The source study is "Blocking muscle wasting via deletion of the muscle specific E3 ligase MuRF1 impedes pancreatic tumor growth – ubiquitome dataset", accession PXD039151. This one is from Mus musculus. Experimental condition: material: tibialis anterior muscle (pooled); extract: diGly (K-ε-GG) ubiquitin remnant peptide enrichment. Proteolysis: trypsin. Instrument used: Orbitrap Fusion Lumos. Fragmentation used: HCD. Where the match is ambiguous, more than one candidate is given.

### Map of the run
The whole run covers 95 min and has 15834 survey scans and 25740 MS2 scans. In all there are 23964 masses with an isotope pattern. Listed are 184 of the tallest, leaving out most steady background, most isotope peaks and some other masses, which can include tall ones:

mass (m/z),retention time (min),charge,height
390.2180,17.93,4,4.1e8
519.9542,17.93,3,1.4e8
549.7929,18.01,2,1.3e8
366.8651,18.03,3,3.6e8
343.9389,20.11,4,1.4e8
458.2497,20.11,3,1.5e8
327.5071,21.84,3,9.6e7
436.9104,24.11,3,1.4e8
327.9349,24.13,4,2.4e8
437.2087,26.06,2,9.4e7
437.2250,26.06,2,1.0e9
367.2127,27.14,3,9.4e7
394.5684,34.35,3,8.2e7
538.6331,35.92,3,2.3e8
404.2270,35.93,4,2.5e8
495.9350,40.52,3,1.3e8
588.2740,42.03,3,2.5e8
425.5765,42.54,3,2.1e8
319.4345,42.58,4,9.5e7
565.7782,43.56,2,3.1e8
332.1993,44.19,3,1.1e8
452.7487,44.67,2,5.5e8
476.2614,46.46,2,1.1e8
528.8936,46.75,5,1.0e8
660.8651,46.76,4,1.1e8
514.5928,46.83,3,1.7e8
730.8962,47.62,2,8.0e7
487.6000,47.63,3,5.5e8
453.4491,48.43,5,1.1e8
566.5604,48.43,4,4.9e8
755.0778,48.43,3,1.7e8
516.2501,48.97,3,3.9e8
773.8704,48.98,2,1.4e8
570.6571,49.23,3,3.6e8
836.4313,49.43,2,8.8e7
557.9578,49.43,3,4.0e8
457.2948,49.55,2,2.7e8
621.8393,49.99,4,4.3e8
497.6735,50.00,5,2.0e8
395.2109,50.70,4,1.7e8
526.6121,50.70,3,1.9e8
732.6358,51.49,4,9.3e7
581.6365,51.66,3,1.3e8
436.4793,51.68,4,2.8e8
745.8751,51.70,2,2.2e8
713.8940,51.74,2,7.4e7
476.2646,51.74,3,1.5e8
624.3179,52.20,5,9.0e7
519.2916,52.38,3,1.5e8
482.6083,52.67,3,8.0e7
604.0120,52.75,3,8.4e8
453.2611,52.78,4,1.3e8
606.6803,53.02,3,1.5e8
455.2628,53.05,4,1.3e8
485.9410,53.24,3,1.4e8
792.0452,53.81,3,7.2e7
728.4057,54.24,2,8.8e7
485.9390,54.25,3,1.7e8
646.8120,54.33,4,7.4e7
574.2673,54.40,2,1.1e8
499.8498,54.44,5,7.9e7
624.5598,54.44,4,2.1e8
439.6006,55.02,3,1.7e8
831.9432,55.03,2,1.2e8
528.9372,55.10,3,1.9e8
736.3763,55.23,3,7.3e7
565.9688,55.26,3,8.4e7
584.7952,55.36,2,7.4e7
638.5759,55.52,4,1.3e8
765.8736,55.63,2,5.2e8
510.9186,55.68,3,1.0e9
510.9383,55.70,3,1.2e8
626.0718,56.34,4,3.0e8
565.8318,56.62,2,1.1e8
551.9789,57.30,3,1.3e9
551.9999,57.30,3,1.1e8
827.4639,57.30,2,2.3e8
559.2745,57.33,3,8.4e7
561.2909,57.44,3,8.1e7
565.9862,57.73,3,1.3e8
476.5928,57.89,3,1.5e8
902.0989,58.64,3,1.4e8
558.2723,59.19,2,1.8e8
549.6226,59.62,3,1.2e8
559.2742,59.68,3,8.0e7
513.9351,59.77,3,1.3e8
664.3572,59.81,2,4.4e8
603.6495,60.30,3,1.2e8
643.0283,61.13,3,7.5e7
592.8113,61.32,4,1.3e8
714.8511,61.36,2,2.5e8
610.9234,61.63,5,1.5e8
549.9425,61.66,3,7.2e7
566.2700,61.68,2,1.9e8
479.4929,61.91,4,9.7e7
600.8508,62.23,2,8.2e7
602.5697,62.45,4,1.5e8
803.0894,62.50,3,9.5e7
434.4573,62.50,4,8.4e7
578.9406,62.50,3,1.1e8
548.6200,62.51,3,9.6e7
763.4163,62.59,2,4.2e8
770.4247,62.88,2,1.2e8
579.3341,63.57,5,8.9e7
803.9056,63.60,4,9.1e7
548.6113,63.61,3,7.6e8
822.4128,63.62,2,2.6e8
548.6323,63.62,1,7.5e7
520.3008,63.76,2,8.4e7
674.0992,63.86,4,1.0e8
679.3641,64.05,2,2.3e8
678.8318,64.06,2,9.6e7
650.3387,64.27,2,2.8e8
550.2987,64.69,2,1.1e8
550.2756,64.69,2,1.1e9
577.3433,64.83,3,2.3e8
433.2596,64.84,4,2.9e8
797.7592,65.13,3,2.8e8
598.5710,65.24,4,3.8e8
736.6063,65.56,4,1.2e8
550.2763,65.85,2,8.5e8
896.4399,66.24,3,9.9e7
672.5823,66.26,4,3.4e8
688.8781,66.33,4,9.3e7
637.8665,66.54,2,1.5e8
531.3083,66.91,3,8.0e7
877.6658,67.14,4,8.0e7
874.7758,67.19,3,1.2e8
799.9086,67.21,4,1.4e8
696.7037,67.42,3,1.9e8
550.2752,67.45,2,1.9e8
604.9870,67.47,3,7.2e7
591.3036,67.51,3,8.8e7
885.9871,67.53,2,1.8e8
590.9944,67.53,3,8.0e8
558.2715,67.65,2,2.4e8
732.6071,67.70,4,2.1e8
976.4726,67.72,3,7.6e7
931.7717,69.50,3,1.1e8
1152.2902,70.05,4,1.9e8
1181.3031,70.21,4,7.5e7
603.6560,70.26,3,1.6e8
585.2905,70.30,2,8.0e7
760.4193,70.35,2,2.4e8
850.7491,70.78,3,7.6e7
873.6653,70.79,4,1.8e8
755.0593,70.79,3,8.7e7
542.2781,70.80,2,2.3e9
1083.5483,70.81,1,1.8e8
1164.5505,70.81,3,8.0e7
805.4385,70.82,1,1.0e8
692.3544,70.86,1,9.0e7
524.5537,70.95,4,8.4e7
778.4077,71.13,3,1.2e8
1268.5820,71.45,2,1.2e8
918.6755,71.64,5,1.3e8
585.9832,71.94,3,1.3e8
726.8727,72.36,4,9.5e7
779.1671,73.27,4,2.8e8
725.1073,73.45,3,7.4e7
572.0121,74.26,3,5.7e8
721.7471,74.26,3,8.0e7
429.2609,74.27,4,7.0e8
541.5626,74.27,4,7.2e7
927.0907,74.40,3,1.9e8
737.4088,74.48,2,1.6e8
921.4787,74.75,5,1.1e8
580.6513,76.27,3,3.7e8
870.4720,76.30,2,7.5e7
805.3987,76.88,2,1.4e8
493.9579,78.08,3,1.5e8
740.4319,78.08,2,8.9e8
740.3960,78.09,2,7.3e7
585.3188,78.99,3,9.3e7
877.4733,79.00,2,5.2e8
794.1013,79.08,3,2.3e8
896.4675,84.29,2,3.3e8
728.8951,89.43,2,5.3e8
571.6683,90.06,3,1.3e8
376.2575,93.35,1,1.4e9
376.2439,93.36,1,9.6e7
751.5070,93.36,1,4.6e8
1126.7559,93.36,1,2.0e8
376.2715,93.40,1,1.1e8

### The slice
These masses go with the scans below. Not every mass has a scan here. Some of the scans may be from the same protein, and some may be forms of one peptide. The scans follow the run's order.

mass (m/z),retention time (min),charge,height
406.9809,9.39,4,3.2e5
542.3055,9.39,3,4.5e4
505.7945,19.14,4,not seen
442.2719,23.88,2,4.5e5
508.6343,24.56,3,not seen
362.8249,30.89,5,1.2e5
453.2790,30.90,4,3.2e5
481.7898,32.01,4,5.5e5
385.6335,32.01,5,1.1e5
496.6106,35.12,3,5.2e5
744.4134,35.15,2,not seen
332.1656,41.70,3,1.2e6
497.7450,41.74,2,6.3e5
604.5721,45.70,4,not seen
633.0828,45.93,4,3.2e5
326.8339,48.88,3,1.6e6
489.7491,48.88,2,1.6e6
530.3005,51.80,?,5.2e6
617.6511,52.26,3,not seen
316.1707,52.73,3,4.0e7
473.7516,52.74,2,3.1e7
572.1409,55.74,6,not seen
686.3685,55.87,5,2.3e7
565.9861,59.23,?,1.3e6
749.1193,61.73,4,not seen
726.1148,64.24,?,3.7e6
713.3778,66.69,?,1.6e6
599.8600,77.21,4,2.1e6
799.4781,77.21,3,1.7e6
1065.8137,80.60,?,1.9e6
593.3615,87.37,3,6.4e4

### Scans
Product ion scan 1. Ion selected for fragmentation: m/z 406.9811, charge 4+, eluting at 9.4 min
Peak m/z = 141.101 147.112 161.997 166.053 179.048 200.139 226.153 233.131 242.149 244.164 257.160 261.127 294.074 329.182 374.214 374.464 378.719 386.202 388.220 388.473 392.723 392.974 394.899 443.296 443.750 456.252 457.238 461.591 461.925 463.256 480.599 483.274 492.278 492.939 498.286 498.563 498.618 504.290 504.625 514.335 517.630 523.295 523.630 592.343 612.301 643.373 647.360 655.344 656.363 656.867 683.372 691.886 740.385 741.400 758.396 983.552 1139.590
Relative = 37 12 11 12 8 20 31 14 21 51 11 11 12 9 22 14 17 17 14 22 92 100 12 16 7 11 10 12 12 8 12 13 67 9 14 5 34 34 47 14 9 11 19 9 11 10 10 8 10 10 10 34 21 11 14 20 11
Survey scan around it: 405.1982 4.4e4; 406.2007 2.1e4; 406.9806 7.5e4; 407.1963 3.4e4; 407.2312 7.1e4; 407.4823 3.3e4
Top hit: K(+114.04)AEAKPKDEAAKPK
Probability correct: 0.55
Other possibilities: KAEAK(+114.04)PKDEAAKPK 0.40
These differ only in where the modification sits.
Source protein: Titin (Ttn, A2ASS6)
Peaks accounted for, taking the likeliest candidate:
m/z 147.112: y1
m/z 244.164: y2
m/z 443.296: y4
m/z 514.335: y5
m/z 643.373: y6
m/z 758.396: y7
m/z 443.750: y8(2+)
m/z 983.552: y9
m/z 492.278: y9(2+)
m/z 394.899: y11(3+)
m/z 656.363: y12(2+)
m/z 691.886: y13(2+)
m/z 461.591: y13(3+)
m/z 226.153: y2-H2O
m/z 740.385: y7-H2O
m/z 483.274: y9-H2O(2+)
m/z 647.360: y12-H2O(2+)
m/z 683.372: y13-NH3(2+)
m/z 329.182: internal-EAK
m/z 612.301: internal-PKDEAA
m/z 461.925: y13(3+)+i
m/z 656.867: y12(2+)+i

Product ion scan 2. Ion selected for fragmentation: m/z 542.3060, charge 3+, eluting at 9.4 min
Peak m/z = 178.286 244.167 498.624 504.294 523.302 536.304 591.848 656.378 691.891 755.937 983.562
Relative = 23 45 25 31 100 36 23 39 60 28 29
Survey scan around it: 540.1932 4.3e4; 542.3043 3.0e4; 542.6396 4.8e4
Top hit: K(+114.04)AEAKPKDEAAKPK
Probability correct: 0.90
Source protein: Titin (Ttn, A2ASS6)
Peaks accounted for:
m/z 244.167: y2
m/z 983.562: y9
m/z 591.848: y11(2+)
m/z 656.378: y12(2+)
m/z 691.891: y13(2+)
m/z 536.304: parent-H2O(3+)

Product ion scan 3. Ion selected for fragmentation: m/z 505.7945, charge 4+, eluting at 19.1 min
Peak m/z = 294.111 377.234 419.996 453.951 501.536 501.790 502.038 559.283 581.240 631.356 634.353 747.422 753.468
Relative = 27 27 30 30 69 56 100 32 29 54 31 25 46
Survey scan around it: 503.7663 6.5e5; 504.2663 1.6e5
Top hit: KAEAKPKDEAAKPK(+114.04)GPIK
Probability correct: 0.55
Source protein: Titin (Ttn, A2ASS6), if the peptide is right
Peaks accounted for:
m/z 631.356: y17(3+)
m/z 753.468: b7
m/z 377.234: b7(2+)
m/z 634.353: b12(2+)
m/z 501.536: parent-NH3(4+)
m/z 501.790: parent-NH3(4+)+i
m/z 502.038: parent-NH3(4+)+2i

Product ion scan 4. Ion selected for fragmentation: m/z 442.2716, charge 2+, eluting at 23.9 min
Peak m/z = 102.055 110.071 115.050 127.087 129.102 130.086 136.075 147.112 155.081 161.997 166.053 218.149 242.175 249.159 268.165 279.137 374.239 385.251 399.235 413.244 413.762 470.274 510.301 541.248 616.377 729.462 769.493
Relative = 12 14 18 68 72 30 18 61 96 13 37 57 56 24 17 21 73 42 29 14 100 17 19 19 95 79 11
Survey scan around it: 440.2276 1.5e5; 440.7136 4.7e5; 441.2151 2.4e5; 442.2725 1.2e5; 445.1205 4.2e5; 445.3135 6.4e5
Top hit: GPIK(+114.04)GVAK
Probability correct: 0.99
Source protein: Titin (Ttn, A2ASS6)
Peaks accounted for:
m/z 147.112: y1
m/z 218.149: y2
m/z 374.239: y4
m/z 616.377: y5
m/z 729.462: y6
m/z 413.762: y7(2+)
m/z 155.081: b2
m/z 268.165: b3
m/z 510.301: b4
m/z 129.102: y1-H2O
m/z 130.086: y1-NH3
m/z 127.087: a2
m/z 399.235: internal-K(+114.04)GV
m/z 470.274: internal-K(+114.04)GVA

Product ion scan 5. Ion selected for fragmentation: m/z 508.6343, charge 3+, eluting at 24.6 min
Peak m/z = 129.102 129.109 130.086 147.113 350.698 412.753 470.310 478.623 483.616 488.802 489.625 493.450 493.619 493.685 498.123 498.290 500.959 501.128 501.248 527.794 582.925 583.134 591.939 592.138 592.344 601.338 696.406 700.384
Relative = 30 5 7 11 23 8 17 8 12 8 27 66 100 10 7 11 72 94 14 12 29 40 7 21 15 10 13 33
Top hit: K(+114.04)KVPEKPEVVEK
Probability correct: 0.75
Other possibilities: KK(+114.04)VPEKPEVVEK 0.15
These differ only in where the modification sits.
Source protein: Titin (Ttn, A2ASS6)
Peaks accounted for, taking the likeliest candidate:
m/z 147.113: y1
m/z 700.384: y6
m/z 350.698: y6(2+)
m/z 527.794: y9(2+)
m/z 470.310: b3
m/z 696.406: b5
m/z 412.753: b6(2+)
m/z 129.102: y1-H2O
m/z 130.086: y1-NH3

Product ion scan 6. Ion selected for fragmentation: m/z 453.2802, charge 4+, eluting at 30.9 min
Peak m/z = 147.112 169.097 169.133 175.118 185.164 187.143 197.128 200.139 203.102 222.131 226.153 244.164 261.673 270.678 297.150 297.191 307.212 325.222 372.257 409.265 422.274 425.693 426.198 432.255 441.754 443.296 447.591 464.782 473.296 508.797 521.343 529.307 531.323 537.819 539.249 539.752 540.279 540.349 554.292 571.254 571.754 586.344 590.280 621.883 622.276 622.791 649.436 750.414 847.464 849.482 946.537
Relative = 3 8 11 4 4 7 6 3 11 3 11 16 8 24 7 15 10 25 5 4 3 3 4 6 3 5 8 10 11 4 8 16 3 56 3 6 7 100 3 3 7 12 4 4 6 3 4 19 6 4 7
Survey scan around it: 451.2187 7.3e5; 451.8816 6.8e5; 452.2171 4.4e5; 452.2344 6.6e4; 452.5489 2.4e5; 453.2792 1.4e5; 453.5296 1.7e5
Top hit: KPVPVKPAQEPVPAKPK
Probability correct: 0.99
Source protein: Titin (Ttn, A2ASS6)
Peaks accounted for:
m/z 147.112: y1
m/z 244.164: y2
m/z 372.257: y3
m/z 443.296: y4
m/z 540.349: y5
m/z 270.678: y5(2+)
m/z 226.153: b2
m/z 325.222: b3
m/z 422.274: b4
m/z 521.343: b5
m/z 649.436: b6
m/z 409.265: b8(2+)
m/z 473.296: b9(2+)
m/z 537.819: b10(2+)
m/z 586.344: b11(2+)
m/z 307.212: b3-H2O
m/z 464.782: b9-NH3(2+)
m/z 529.307: b10-NH3(2+)
m/z 169.097: internal-PA
m/z 169.133: internal-PV-CO
m/z 197.128: internal-PV
m/z 200.139: internal-AK
m/z 297.191: internal-KPA
m/z 426.198: internal-PAQE

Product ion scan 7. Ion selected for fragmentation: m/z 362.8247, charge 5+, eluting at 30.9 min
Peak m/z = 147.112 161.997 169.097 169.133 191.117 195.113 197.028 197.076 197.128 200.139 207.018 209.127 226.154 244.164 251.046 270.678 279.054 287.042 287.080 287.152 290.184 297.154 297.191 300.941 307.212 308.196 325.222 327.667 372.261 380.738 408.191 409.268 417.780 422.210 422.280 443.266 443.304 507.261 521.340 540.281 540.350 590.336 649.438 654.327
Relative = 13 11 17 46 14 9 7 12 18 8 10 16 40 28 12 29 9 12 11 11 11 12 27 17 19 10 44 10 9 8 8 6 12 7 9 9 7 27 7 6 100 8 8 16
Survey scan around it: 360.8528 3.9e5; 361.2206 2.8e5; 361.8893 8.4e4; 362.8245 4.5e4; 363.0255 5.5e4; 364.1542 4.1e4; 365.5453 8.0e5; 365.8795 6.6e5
The same neutral mass as scan 6, in a different charge state and at about the same time. Shared peaks include scan 6's b6, b8(2+), y1, y2, y3, y4, y5 and y5(2+).
Top hit: KPVPVKPAQEPVPAKPK
Probability correct: 0.99
Source protein: Titin (Ttn, A2ASS6)
Peaks accounted for:
m/z 147.112: y1
m/z 244.164: y2
m/z 372.261: y3
m/z 443.304: y4
m/z 540.350: y5
m/z 270.678: y5(2+)
m/z 226.154: b2
m/z 325.222: b3
m/z 422.280: b4
m/z 521.340: b5
m/z 649.438: b6
m/z 409.268: b8(2+)
m/z 209.127: b2-NH3
m/z 307.212: b3-H2O
m/z 308.196: b3-NH3
m/z 169.097: internal-PA
m/z 169.133: internal-PV-CO
m/z 197.128: internal-PV
m/z 200.139: internal-AK
m/z 297.154: internal-PAQ
m/z 297.191: internal-KPA

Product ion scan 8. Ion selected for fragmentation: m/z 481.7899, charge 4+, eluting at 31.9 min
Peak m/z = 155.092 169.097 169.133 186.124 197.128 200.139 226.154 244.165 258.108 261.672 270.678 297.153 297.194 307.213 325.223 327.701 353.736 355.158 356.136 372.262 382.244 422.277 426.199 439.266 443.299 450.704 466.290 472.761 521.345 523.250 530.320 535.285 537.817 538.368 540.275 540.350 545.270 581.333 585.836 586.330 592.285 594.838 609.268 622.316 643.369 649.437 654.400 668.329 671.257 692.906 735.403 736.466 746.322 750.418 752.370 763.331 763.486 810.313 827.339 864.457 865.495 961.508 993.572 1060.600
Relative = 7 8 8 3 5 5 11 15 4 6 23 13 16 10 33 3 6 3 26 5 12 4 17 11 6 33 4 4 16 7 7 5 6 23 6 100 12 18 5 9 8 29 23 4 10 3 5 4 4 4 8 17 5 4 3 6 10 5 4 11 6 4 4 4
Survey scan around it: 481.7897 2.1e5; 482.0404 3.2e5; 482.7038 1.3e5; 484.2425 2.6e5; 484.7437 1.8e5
Compared with scan 6, the neutral mass is about 114.04 Da heavier. Recurring here: scan 6's b3, b4, b5, y2, y3, y4, y5 and y5(2+). Moved by the same mass, divided by the ion's charge: scan 6's b6 to 763.486, b8(2+) to 466.290, b9(2+) to 530.320, b10(2+) to 594.838, b11(2+) to 643.369.
Top hit: KPVPVK(+114.04)PAQEPVPAKPK
Probability correct: 0.98
Source protein: Titin (Ttn, A2ASS6)
Peaks accounted for:
m/z 244.165: y2
m/z 372.262: y3
m/z 443.299: y4
m/z 540.350: y5
m/z 270.678: y5(2+)
m/z 736.466: y7
m/z 993.572: y9
m/z 581.333: y11(2+)
m/z 226.154: b2
m/z 325.223: b3
m/z 422.277: b4
m/z 521.345: b5
m/z 763.486: b6
m/z 382.244: b6(2+)
m/z 466.290: b8(2+)
m/z 530.320: b9(2+)
m/z 594.838: b10(2+)
m/z 643.369: b11(2+)
m/z 692.906: b12(2+)
m/z 307.213: b3-H2O
m/z 585.836: b10-H2O(2+)
m/z 586.330: b10-NH3(2+)
m/z 169.097: internal-PA
m/z 169.133: internal-PV-CO
m/z 197.128: internal-PV
m/z 200.139: internal-AK
m/z 258.108: internal-QE
m/z 297.194: internal-PAK
m/z 355.158: internal-QEP
m/z 426.199: internal-PAQE
m/z 439.266: internal-PVK(+114.04)
m/z 523.250: internal-PAQEP
m/z 622.316: internal-PAQEPV

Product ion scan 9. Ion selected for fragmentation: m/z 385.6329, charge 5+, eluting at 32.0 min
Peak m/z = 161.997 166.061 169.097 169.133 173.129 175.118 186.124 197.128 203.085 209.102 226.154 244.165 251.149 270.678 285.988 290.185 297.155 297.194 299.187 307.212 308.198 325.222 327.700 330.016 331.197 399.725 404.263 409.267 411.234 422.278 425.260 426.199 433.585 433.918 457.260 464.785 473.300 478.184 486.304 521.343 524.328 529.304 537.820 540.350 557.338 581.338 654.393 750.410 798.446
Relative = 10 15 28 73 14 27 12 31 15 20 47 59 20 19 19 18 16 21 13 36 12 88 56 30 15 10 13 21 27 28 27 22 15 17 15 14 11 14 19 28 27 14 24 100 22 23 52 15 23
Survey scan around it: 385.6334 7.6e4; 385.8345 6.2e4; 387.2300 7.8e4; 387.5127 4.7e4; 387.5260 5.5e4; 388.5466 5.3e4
The same neutral mass as scan 8, in a different charge state and at about the same time. A modification may sit on another residue here, which would move the fragments between the two sites. Recurring here: scan 8's b2, b3, b4, b5 and y2.
Top hit: KPVPVKPAQEPVPAK(+114.04)PK
Probability correct: 0.99
Source protein: Titin (Ttn, A2ASS6)
Peaks accounted for:
m/z 244.165: y2
m/z 486.304: y3
m/z 557.338: y4
m/z 654.393: y5
m/z 327.700: y5(2+)
m/z 226.154: b2
m/z 325.222: b3
m/z 422.278: b4
m/z 521.343: b5
m/z 409.267: b8(2+)
m/z 473.300: b9(2+)
m/z 537.820: b10(2+)
m/z 307.212: b3-H2O
m/z 308.198: b3-NH3
m/z 404.263: b4-H2O
m/z 464.785: b9-NH3(2+)
m/z 529.304: b10-NH3(2+)
m/z 169.097: internal-PA
m/z 169.133: internal-PV-CO
m/z 197.128: internal-PV
m/z 297.155: internal-PAQ
m/z 297.194: internal-KPA
m/z 411.234: internal-PAK(+114.04)
m/z 426.199: internal-PAQE

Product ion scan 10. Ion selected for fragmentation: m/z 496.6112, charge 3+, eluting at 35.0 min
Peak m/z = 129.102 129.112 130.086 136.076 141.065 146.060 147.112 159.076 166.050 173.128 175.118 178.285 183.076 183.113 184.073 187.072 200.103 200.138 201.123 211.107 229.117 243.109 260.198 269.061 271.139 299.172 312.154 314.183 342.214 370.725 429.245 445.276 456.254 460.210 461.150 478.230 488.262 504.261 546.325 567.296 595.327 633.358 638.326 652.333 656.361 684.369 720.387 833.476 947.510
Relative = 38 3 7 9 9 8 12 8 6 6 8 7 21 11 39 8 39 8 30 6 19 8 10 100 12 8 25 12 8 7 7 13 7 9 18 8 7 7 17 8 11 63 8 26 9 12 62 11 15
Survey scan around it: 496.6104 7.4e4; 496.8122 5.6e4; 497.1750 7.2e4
Top hit: AQVK(+114.04)NLSSTANLK
Probability correct: 0.99
Source protein: Titin (Ttn, A2ASS6)
Peaks accounted for:
m/z 147.112: y1
m/z 260.198: y2
m/z 445.276: y4
m/z 546.325: y5
m/z 633.358: y6
m/z 720.387: y7
m/z 833.476: y8
m/z 947.510: y9
m/z 595.327: y10(2+)
m/z 200.103: b2
m/z 299.172: b3
m/z 129.102: y1-H2O
m/z 130.086: y1-NH3
m/z 183.076: b2-NH3
m/z 638.326: b5-NH3
m/z 456.254: internal-VK(+114.04)N

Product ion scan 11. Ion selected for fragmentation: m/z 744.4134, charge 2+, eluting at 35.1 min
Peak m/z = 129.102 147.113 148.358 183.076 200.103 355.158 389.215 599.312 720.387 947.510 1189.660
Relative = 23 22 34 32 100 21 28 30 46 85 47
Same neutral mass as scan 10, in a different charge state and at about the same time. The peaks in common include that scan's b2, y1, y7 and y9.
Top hit: AQVK(+114.04)NLSSTANLK
Probability correct: 0.90
Source protein: Titin (Ttn, A2ASS6)
Peaks accounted for:
m/z 147.113: y1
m/z 720.387: y7
m/z 947.510: y9
m/z 1189.660: y10
m/z 200.103: b2
m/z 129.102: y1-H2O
m/z 183.076: b2-NH3

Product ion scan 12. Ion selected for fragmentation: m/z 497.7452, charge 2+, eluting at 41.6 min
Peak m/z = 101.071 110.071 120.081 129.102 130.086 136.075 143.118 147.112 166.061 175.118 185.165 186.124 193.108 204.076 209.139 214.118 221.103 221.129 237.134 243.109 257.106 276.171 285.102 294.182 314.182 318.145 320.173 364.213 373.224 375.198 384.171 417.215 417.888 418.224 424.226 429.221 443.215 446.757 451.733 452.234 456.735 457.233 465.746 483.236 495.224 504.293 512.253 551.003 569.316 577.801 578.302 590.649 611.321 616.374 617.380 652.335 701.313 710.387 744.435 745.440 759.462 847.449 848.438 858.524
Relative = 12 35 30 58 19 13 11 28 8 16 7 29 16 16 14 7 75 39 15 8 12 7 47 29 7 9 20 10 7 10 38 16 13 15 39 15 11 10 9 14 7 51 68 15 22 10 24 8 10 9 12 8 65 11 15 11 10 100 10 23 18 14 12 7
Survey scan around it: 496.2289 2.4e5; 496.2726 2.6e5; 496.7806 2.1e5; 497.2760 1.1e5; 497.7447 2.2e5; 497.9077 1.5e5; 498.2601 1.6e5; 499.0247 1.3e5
Top hit: M(+15.99)HVVW(+31.99)FK
Probability correct: 0.90
Source protein: Titin (Ttn, A2ASS6)
Peaks accounted for:
m/z 147.112: y1
m/z 294.182: y2
m/z 512.253: y3
m/z 611.321: y4
m/z 710.387: y5
m/z 847.449: y6
m/z 424.226: y6(2+)
m/z 285.102: b2
m/z 384.171: b3
m/z 483.236: b4
m/z 701.313: b5
m/z 129.102: y1-H2O
m/z 130.086: y1-NH3
m/z 276.171: y2-H2O
m/z 495.224: y3-NH3
m/z 221.103: b2-CH4SO
m/z 320.173: b3-CH4SO
m/z 257.106: a2
m/z 465.746: parent-CH4SO(2+)
m/z 417.215: internal-VVW(+31.99)
m/z 110.071: immonium H
m/z 120.081: immonium F

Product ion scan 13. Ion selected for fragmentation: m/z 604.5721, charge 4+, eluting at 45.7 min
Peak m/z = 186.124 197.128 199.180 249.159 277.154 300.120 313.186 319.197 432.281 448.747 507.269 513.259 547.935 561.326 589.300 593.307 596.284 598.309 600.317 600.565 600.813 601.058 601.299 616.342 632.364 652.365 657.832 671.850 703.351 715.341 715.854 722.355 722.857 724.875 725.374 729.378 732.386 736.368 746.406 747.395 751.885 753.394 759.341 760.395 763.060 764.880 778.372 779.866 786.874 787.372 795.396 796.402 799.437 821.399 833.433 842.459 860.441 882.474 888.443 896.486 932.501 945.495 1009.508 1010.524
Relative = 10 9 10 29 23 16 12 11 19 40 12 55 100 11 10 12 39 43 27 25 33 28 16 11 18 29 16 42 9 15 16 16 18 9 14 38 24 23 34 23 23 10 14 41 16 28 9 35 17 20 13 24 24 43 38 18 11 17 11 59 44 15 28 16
Top hit: KLRPGSGGEKPPDEAPFTYQLK
Probability correct: 0.90
Source protein: Titin (Ttn, A2ASS6)
Peaks accounted for:
m/z 652.365: y5
m/z 799.437: y6
m/z 896.486: y7
m/z 448.747: y7(2+)
m/z 703.351: y12(2+)
m/z 860.441: y15(2+)
m/z 1009.508: y19(2+)
m/z 725.374: y20(3+)
m/z 763.060: y21(3+)
m/z 882.474: b9
m/z 724.875: b14(2+)
m/z 760.395: b15(2+)
m/z 507.269: b15(3+)
m/z 751.885: b15-NH3(2+)
m/z 600.317: parent-NH3(4+)
m/z 600.565: parent-NH3(4+)+i
m/z 600.813: parent-NH3(4+)+2i

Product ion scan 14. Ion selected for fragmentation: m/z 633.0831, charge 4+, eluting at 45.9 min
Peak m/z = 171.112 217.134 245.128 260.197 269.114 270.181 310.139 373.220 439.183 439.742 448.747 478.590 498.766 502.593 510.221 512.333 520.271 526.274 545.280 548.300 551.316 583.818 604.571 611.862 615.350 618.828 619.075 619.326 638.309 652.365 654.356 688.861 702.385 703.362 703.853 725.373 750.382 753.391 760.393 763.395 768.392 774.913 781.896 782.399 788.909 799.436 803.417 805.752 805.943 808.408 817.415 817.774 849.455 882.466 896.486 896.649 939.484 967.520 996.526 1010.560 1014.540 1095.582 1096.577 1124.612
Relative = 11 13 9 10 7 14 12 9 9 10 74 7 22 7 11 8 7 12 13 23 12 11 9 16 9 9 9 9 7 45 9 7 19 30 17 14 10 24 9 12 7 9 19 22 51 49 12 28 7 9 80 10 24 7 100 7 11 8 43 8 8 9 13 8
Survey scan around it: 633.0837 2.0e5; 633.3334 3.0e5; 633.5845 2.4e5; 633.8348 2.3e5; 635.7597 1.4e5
Compared with scan 13, the neutral mass is about 114.04 Da heavier. The peaks in common include scan 13's y5, y6, y7, y7(2+), y12(2+) and y20(3+). Moved by the same mass, divided by the ion's charge: that scan's b9 to 996.526, b14(2+) to 781.896, b15(2+) to 817.415, b15(3+) to 545.280.
Top hit: K(+114.04)LRPGSGGEKPPDEAPFTYQLK
Probability correct: 0.95
Source protein: Titin (Ttn, A2ASS6)
Peaks accounted for:
m/z 260.197: y2
m/z 551.316: y4
m/z 652.365: y5
m/z 799.436: y6
m/z 896.486: y7
m/z 448.747: y7(2+)
m/z 967.520: y8
m/z 1096.577: y9
m/z 703.362: y12(2+)
m/z 725.373: y20(3+)
m/z 512.333: b3
m/z 996.526: b9
m/z 498.766: b9(2+)
m/z 1124.612: b10
m/z 478.590: b13(3+)
m/z 781.896: b14(2+)
m/z 817.415: b15(2+)
m/z 545.280: b15(3+)
m/z 939.484: b17(2+)
m/z 782.399: y6-NH3
m/z 439.742: y7-H2O(2+)
m/z 849.455: b8-H2O
m/z 808.408: b15-H2O(2+)
m/z 217.134: internal-PF-CO
m/z 245.128: internal-PF
m/z 310.139: internal-PPD
m/z 439.183: internal-PPDE
m/z 510.221: internal-PPDEA
m/z 750.382: internal-PFTYQL

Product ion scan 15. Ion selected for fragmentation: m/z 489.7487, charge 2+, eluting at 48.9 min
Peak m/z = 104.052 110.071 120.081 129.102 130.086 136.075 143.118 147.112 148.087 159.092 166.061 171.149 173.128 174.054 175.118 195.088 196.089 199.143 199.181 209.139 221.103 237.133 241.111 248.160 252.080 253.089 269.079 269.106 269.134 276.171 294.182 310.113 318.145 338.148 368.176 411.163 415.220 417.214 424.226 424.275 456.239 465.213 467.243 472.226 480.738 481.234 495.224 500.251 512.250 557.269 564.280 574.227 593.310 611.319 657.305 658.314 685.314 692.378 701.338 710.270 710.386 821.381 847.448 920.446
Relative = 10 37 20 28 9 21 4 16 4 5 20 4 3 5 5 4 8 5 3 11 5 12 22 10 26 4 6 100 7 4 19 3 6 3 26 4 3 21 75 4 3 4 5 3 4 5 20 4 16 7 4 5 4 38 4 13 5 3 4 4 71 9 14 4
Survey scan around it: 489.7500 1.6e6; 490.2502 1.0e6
Against scan 12, this peptide measures about 15.99 Da lighter. Shared peaks include scan 12's y1, y2, y3, y4, y5, y6 and y6(2+). Moved by the same mass: that scan's b2 to 269.106, b3 to 368.176, b4 to 467.243, b5 to 685.314.
Top hit: MHVVW(+31.99)FK
Probability correct: 0.90
Source protein: Titin (Ttn, A2ASS6)
Peaks accounted for:
m/z 147.112: y1
m/z 294.182: y2
m/z 512.250: y3
m/z 611.319: y4
m/z 710.386: y5
m/z 847.448: y6
m/z 424.226: y6(2+)
m/z 269.106: b2
m/z 368.176: b3
m/z 467.243: b4
m/z 685.314: b5
m/z 129.102: y1-H2O
m/z 130.086: y1-NH3
m/z 276.171: y2-H2O
m/z 495.224: y3-NH3
m/z 593.310: y4-H2O
m/z 241.111: a2
m/z 480.738: parent-H2O(2+)
m/z 481.234: parent-NH3(2+)
m/z 171.149: internal-VV-CO
m/z 199.143: internal-VV
m/z 209.139: internal-HV-CO
m/z 237.133: internal-HV
m/z 318.145: internal-VW(+31.99)
m/z 417.214: internal-VVW(+31.99)
m/z 465.213: internal-VW(+31.99)F
m/z 564.280: internal-VVW(+31.99)F
m/z 104.052: immonium M
m/z 110.071: immonium H
m/z 120.081: immonium F
m/z 159.092: immonium W

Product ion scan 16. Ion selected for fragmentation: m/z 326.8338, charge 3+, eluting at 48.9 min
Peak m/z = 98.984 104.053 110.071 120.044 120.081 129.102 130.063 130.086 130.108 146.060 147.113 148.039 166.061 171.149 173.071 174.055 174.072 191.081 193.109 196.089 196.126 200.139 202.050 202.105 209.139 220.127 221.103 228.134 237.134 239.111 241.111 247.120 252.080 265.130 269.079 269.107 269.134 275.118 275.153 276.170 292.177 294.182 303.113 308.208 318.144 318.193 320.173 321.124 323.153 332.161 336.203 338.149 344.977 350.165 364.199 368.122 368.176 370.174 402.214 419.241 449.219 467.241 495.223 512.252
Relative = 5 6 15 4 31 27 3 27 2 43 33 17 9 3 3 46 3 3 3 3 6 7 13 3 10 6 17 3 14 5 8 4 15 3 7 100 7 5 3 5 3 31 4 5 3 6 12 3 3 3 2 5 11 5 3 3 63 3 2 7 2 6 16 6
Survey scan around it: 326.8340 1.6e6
The same neutral mass as scan 15, at another charge and at about the same time. Recurring here: that scan's b2, b3, b4, y1, y2 and y3.
Top hit: MHVVW(+31.99)FK
Probability correct: 0.90
Source protein: Titin (Ttn, A2ASS6)
Peaks accounted for:
m/z 147.113: y1
m/z 294.182: y2
m/z 512.252: y3
m/z 269.107: b2
m/z 368.176: b3
m/z 467.241: b4
m/z 129.102: y1-H2O
m/z 130.086: y1-NH3
m/z 276.170: y2-H2O
m/z 495.223: y3-NH3
m/z 350.165: b3-H2O
m/z 241.111: a2
m/z 209.139: internal-HV-CO
m/z 237.134: internal-HV
m/z 318.144: internal-VW(+31.99)
m/z 336.203: internal-HVV
m/z 104.053: immonium M
m/z 110.071: immonium H
m/z 120.081: immonium F

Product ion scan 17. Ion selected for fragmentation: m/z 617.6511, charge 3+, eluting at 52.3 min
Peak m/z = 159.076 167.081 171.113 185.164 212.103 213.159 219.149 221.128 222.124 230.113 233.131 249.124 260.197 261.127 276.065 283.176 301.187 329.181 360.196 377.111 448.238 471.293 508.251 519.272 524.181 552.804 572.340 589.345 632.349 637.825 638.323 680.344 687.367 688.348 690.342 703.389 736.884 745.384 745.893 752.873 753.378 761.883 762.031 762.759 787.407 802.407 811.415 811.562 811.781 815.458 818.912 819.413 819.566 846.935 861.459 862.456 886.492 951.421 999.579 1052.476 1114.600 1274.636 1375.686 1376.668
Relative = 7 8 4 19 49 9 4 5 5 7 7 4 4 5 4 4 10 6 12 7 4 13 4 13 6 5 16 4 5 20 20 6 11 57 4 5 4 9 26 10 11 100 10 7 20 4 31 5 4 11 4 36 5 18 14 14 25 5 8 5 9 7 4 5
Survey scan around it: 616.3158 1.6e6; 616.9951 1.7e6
Top hit: GTAVFTC(+57.02)DIAKDTPNIK
Probability correct: 0.99
Source protein: Titin (Ttn, A2ASS6)
Peaks accounted for:
m/z 260.197: y2
m/z 471.293: y4
m/z 572.340: y5
m/z 687.367: y6
m/z 815.458: y7
m/z 886.492: y8
m/z 999.579: y9
m/z 1114.600: y10
m/z 1274.636: y11
m/z 637.825: y11(2+)
m/z 1375.686: y12
m/z 688.348: y12(2+)
m/z 761.883: y13(2+)
m/z 811.415: y14(2+)
m/z 846.935: y15(2+)
m/z 159.076: b2
m/z 230.113: b3
m/z 329.181: b4
m/z 752.873: y13-H2O(2+)
m/z 802.407: y14-H2O(2+)
m/z 212.103: b3-H2O
m/z 301.187: a4
m/z 171.113: internal-AV
m/z 221.128: internal-FT-CO
m/z 249.124: internal-FT
m/z 276.065: internal-C(+57.02)D
m/z 377.111: internal-TC(+57.02)D
m/z 524.181: internal-FTC(+57.02)D
m/z 638.323: y11(2+)+i
m/z 753.378: y13-H2O(2+)+i

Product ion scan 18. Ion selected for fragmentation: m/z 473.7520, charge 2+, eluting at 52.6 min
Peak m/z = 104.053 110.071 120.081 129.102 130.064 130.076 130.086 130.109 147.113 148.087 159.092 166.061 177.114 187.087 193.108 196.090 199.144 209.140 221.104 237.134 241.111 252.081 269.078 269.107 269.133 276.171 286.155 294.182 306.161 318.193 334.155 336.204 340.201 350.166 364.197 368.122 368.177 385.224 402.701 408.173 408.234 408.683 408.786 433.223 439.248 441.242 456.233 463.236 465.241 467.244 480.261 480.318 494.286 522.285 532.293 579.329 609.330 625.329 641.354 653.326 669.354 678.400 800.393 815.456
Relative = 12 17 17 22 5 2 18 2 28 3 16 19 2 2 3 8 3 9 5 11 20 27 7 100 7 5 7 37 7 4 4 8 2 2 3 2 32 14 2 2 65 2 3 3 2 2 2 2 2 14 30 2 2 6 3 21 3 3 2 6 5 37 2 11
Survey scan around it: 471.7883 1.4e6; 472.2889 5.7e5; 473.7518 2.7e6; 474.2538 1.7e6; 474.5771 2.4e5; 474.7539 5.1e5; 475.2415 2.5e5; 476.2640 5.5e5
Relative to scan 16, the neutral mass is about 31.99 Da lighter. Recurring here: that scan's b2, b3, b4, y1 and y2. Shifted by that mass: that scan's y3 to 480.261.
Top hit: MHVVWFK
Probability correct: 0.99
Source protein: Titin (Ttn, A2ASS6)
Peaks accounted for:
m/z 147.113: y1
m/z 294.182: y2
m/z 480.261: y3
m/z 579.329: y4
m/z 678.400: y5
m/z 815.456: y6
m/z 408.234: y6(2+)
m/z 269.107: b2
m/z 368.177: b3
m/z 467.244: b4
m/z 653.326: b5
m/z 800.393: b6
m/z 129.102: y1-H2O
m/z 130.086: y1-NH3
m/z 276.171: y2-H2O
m/z 463.236: y3-NH3
m/z 350.166: b3-H2O
m/z 241.111: a2
m/z 439.248: a4
m/z 625.329: a5
m/z 465.241: parent-NH3(2+)
m/z 199.144: internal-VV
m/z 209.140: internal-HV-CO
m/z 237.134: internal-HV
m/z 286.155: internal-VW
m/z 306.161: internal-WF-CO
m/z 334.155: internal-WF
m/z 336.204: internal-HVV
m/z 385.224: internal-VVW
m/z 433.223: internal-VWF
m/z 522.285: internal-HVVW
m/z 532.293: internal-VVWF
m/z 104.053: immonium M
m/z 110.071: immonium H
m/z 120.081: immonium F
m/z 159.092: immonium W

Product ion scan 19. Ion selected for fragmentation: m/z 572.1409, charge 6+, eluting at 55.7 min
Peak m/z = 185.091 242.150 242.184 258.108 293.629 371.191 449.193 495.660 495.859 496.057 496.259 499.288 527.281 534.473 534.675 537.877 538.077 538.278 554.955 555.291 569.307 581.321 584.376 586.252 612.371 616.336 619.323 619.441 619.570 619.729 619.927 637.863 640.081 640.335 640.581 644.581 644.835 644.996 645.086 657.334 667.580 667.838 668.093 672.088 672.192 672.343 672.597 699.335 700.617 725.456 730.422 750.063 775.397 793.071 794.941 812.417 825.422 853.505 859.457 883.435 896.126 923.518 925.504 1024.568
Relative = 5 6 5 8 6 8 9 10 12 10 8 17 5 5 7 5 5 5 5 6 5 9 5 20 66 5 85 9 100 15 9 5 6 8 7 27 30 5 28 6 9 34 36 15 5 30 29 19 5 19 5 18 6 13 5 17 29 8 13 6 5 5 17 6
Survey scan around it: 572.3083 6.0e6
Top hit: LKGEALLQTPEC(+57.02)EIKEEGKIHVLILHNC(+57.02)R
Probability correct: 0.99
Source protein: Titin (Ttn, A2ASS6)
Peaks accounted for:
m/z 449.193: y3
m/z 586.252: y4
m/z 293.629: y4(2+)
m/z 699.335: y5
m/z 812.417: y6
m/z 925.504: y7
m/z 1024.568: y8
m/z 581.321: y9(2+)
m/z 637.863: y10(2+)
m/z 730.422: y12(2+)
m/z 794.941: y13(2+)
m/z 859.457: y14(2+)
m/z 923.518: y15(2+)
m/z 750.063: y18(3+)
m/z 793.071: y19(3+)
m/z 825.422: y20(3+)
m/z 242.184: b2
m/z 499.288: b5
m/z 612.371: b6
m/z 725.456: b7
m/z 853.505: b8
m/z 584.376: a6
m/z 569.307: parent-NH3(6+)
m/z 258.108: internal-GEA
m/z 371.191: internal-GEAL

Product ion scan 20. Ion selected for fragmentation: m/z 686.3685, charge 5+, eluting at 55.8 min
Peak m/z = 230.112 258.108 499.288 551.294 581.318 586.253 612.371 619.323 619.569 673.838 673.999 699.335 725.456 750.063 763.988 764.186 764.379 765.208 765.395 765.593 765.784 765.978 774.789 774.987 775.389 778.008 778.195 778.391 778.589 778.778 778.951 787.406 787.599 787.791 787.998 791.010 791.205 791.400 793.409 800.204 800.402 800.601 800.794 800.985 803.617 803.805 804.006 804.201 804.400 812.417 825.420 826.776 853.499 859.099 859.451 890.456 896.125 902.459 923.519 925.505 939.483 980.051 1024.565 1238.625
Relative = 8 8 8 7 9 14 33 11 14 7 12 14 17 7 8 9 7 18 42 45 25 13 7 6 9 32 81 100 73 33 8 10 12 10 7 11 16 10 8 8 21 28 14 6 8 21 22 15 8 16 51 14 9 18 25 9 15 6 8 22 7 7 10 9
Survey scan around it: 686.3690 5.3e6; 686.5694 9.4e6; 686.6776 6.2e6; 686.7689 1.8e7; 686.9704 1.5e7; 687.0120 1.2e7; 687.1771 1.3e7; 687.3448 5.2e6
The same neutral mass as scan 19, in a different charge state and at about the same time. Shared peaks include that scan's y6, y7, y8, y9(2+), y14(2+), y15(2+), y18(3+) and y20(3+).
Top hit: LKGEALLQTPEC(+57.02)EIKEEGKIHVLILHNC(+57.02)R
Probability correct: 0.99
Source protein: Titin (Ttn, A2ASS6)
Peaks accounted for:
m/z 586.253: y4
m/z 699.335: y5
m/z 812.417: y6
m/z 925.505: y7
m/z 1024.565: y8
m/z 581.318: y9(2+)
m/z 859.451: y14(2+)
m/z 923.519: y15(2+)
m/z 980.051: y16(2+)
m/z 750.063: y18(3+)
m/z 825.420: y20(3+)
m/z 859.099: y21(3+)
m/z 939.483: y23(3+)
m/z 499.288: b5
m/z 612.371: b6
m/z 725.456: b7
m/z 853.499: b8
m/z 258.108: internal-GEA

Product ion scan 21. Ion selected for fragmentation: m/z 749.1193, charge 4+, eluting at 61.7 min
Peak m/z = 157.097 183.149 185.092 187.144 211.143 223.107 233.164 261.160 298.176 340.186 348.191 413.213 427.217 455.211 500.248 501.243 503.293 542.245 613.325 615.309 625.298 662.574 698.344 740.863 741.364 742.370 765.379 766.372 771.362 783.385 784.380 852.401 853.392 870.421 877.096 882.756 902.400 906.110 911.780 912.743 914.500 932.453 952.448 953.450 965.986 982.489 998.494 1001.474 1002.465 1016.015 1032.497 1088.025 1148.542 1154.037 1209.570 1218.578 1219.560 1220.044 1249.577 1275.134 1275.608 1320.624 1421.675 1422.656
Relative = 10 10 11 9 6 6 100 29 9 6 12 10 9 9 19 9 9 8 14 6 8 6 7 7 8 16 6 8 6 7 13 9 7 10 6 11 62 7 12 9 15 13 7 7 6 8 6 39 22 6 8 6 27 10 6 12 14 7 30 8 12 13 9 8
Top hit: FISPLEDQTVKEGQTATFVC(+57.02)ELSHEK
Probability correct: 0.99
Source protein: Titin (Ttn, A2ASS6)
Peaks accounted for:
m/z 413.213: y3
m/z 500.248: y4
m/z 613.325: y5
m/z 742.370: y6
m/z 902.400: y7
m/z 1001.474: y8
m/z 501.243: y8(2+)
m/z 1148.542: y9
m/z 1249.577: y10
m/z 625.298: y10(2+)
m/z 1320.624: y11
m/z 1421.675: y12
m/z 932.453: y16(2+)
m/z 1032.497: y18(2+)
m/z 1154.037: y20(2+)
m/z 1218.578: y21(2+)
m/z 1275.134: y22(2+)
m/z 882.756: y23(3+)
m/z 911.780: y24(3+)
m/z 261.160: b2
m/z 348.191: b3
m/z 766.372: y13-H2O(2+)
m/z 1088.025: y19-NH3(2+)
m/z 1209.570: y21-H2O(2+)
m/z 784.380: b7-H2O
m/z 233.164: a2
m/z 998.494: parent(3+)
m/z 157.097: internal-SP-CO
m/z 183.149: internal-PL-CO
m/z 185.092: internal-SP
m/z 211.143: internal-PL
m/z 298.176: internal-ISP
m/z 340.186: internal-PLE
m/z 427.217: internal-SPLE
m/z 455.211: internal-PLED

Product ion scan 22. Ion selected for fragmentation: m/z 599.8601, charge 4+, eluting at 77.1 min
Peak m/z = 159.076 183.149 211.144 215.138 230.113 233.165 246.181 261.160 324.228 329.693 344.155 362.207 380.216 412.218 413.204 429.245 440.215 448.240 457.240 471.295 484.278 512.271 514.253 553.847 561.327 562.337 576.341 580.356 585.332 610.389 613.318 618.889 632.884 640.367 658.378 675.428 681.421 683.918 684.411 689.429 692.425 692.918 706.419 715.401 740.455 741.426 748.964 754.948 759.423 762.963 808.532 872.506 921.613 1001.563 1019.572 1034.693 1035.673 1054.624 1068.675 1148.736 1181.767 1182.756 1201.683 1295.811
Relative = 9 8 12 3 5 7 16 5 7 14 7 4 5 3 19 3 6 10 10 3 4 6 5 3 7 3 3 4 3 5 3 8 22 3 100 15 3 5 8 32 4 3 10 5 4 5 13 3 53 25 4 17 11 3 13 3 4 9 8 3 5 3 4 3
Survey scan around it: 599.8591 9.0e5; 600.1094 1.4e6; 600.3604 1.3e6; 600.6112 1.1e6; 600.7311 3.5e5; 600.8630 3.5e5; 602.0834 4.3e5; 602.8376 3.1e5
Top hit: SAANLKVKELPLIFITPLSDVK
Probability correct: 0.99
Source protein: Titin (Ttn, A2ASS6)
Peaks accounted for:
m/z 246.181: y2
m/z 448.240: y4
m/z 561.327: y5
m/z 658.378: y6
m/z 329.693: y6(2+)
m/z 759.423: y7
m/z 380.216: y7(2+)
m/z 872.506: y8
m/z 1019.572: y9
m/z 159.076: b2
m/z 230.113: b3
m/z 344.155: b4
m/z 457.240: b5
m/z 585.332: b6
m/z 684.411: b7
m/z 1054.624: b10
m/z 576.341: b11(2+)
m/z 632.884: b12(2+)
m/z 689.429: b13(2+)
m/z 762.963: b14(2+)
m/z 580.356: b16(3+)
m/z 640.367: y6-H2O
m/z 1001.563: y9-H2O
m/z 440.215: b5-NH3
m/z 429.245: a5
m/z 183.149: internal-LP-CO
m/z 211.144: internal-LP
m/z 215.138: internal-IT
m/z 233.165: internal-IF-CO
m/z 261.160: internal-IF
m/z 324.228: internal-LPL
m/z 362.207: internal-FIT
m/z 413.204: internal-PLSD
m/z 471.295: internal-PLIF
m/z 512.271: internal-PLSDV

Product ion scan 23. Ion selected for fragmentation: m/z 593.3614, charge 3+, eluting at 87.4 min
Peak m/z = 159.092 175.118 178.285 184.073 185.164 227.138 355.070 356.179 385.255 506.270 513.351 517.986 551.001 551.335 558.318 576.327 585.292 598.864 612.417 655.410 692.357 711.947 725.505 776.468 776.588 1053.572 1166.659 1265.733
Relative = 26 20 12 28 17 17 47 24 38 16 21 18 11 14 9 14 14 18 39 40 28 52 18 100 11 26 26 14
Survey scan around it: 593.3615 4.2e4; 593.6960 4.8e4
Top hit: (+27.99)-VVEIIREWLVKPIR
Probability correct: 0.80
Source protein: Titin (Ttn, A2ASS6), if the peptide is right
Peaks accounted for:
m/z 175.118: y1
m/z 385.255: y3
m/z 513.351: y4
m/z 612.417: y5
m/z 725.505: y6
m/z 598.864: y9(2+)
m/z 655.410: y10(2+)
m/z 711.947: y11(2+)
m/z 776.468: y12(2+)
m/z 517.986: y12(3+)
m/z 551.001: y13(3+)
m/z 227.138: b2
m/z 356.179: b3
m/z 1053.572: b8
m/z 1166.659: b9
m/z 1265.733: b10
m/z 159.092: immonium W
m/z 551.335: y13(3+)+i

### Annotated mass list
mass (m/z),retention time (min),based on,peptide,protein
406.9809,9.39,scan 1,K(+114.04)AEAKPKDEAAKPK (site uncertain),Ttn
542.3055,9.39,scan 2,K(+114.04)AEAKPKDEAAKPK,Ttn
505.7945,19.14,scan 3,KAEAKPKDEAAKPK(+114.04)GPIK (uncertain),"Ttn, if the peptide is right"
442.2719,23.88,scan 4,GPIK(+114.04)GVAK,Ttn
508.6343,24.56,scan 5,K(+114.04)KVPEKPEVVEK (site uncertain),Ttn
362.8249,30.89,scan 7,KPVPVKPAQEPVPAKPK,Ttn
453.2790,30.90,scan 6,KPVPVKPAQEPVPAKPK,Ttn
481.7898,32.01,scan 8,KPVPVK(+114.04)PAQEPVPAKPK,Ttn
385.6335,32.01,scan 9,KPVPVKPAQEPVPAK(+114.04)PK,Ttn
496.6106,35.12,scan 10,AQVK(+114.04)NLSSTANLK,Ttn
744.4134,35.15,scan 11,AQVK(+114.04)NLSSTANLK,Ttn
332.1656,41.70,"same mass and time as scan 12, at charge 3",M(+15.99)HVVW(+31.99)FK,Ttn
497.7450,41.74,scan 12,M(+15.99)HVVW(+31.99)FK,Ttn
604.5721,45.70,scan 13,KLRPGSGGEKPPDEAPFTYQLK,Ttn
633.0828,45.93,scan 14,K(+114.04)LRPGSGGEKPPDEAPFTYQLK,Ttn
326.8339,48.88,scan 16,MHVVW(+31.99)FK,Ttn
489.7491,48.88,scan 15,MHVVW(+31.99)FK,Ttn
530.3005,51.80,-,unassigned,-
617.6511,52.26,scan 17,GTAVFTC(+57.02)DIAKDTPNIK,Ttn
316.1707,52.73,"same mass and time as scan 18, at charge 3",MHVVWFK,Ttn
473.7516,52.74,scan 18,MHVVWFK,Ttn
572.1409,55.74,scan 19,LKGEALLQTPEC(+57.02)EIKEEGKIHVLILHNC(+57.02)R,Ttn
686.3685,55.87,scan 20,LKGEALLQTPEC(+57.02)EIKEEGKIHVLILHNC(+57.02)R,Ttn
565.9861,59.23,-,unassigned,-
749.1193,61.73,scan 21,FISPLEDQTVKEGQTATFVC(+57.02)ELSHEK,Ttn
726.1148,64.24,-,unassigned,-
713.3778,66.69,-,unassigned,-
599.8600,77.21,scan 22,SAANLKVKELPLIFITPLSDVK,Ttn
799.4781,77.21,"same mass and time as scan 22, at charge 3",SAANLKVKELPLIFITPLSDVK,Ttn
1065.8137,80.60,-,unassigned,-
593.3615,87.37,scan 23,(+27.99)-VVEIIREWLVKPIR (uncertain),"Ttn, if the peptide is right"

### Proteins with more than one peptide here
- Scans 1, 2, 4, 5, 6, 7, 8, 9, 10, 11, 12, 13, 14, 15, 16, 17, 18, 19, 20, 21 and 22: 11 peptides of Titin (Ttn, A2ASS6). These scans cover residues 10665-10681, 12697-12708, 12846-12867, 12879-12900, 13110-13126, 13365-13397, 13434-13446, 13618-13639 and 13930-13958 of its 35213 residues. Scans 3 and 23 may belong here too.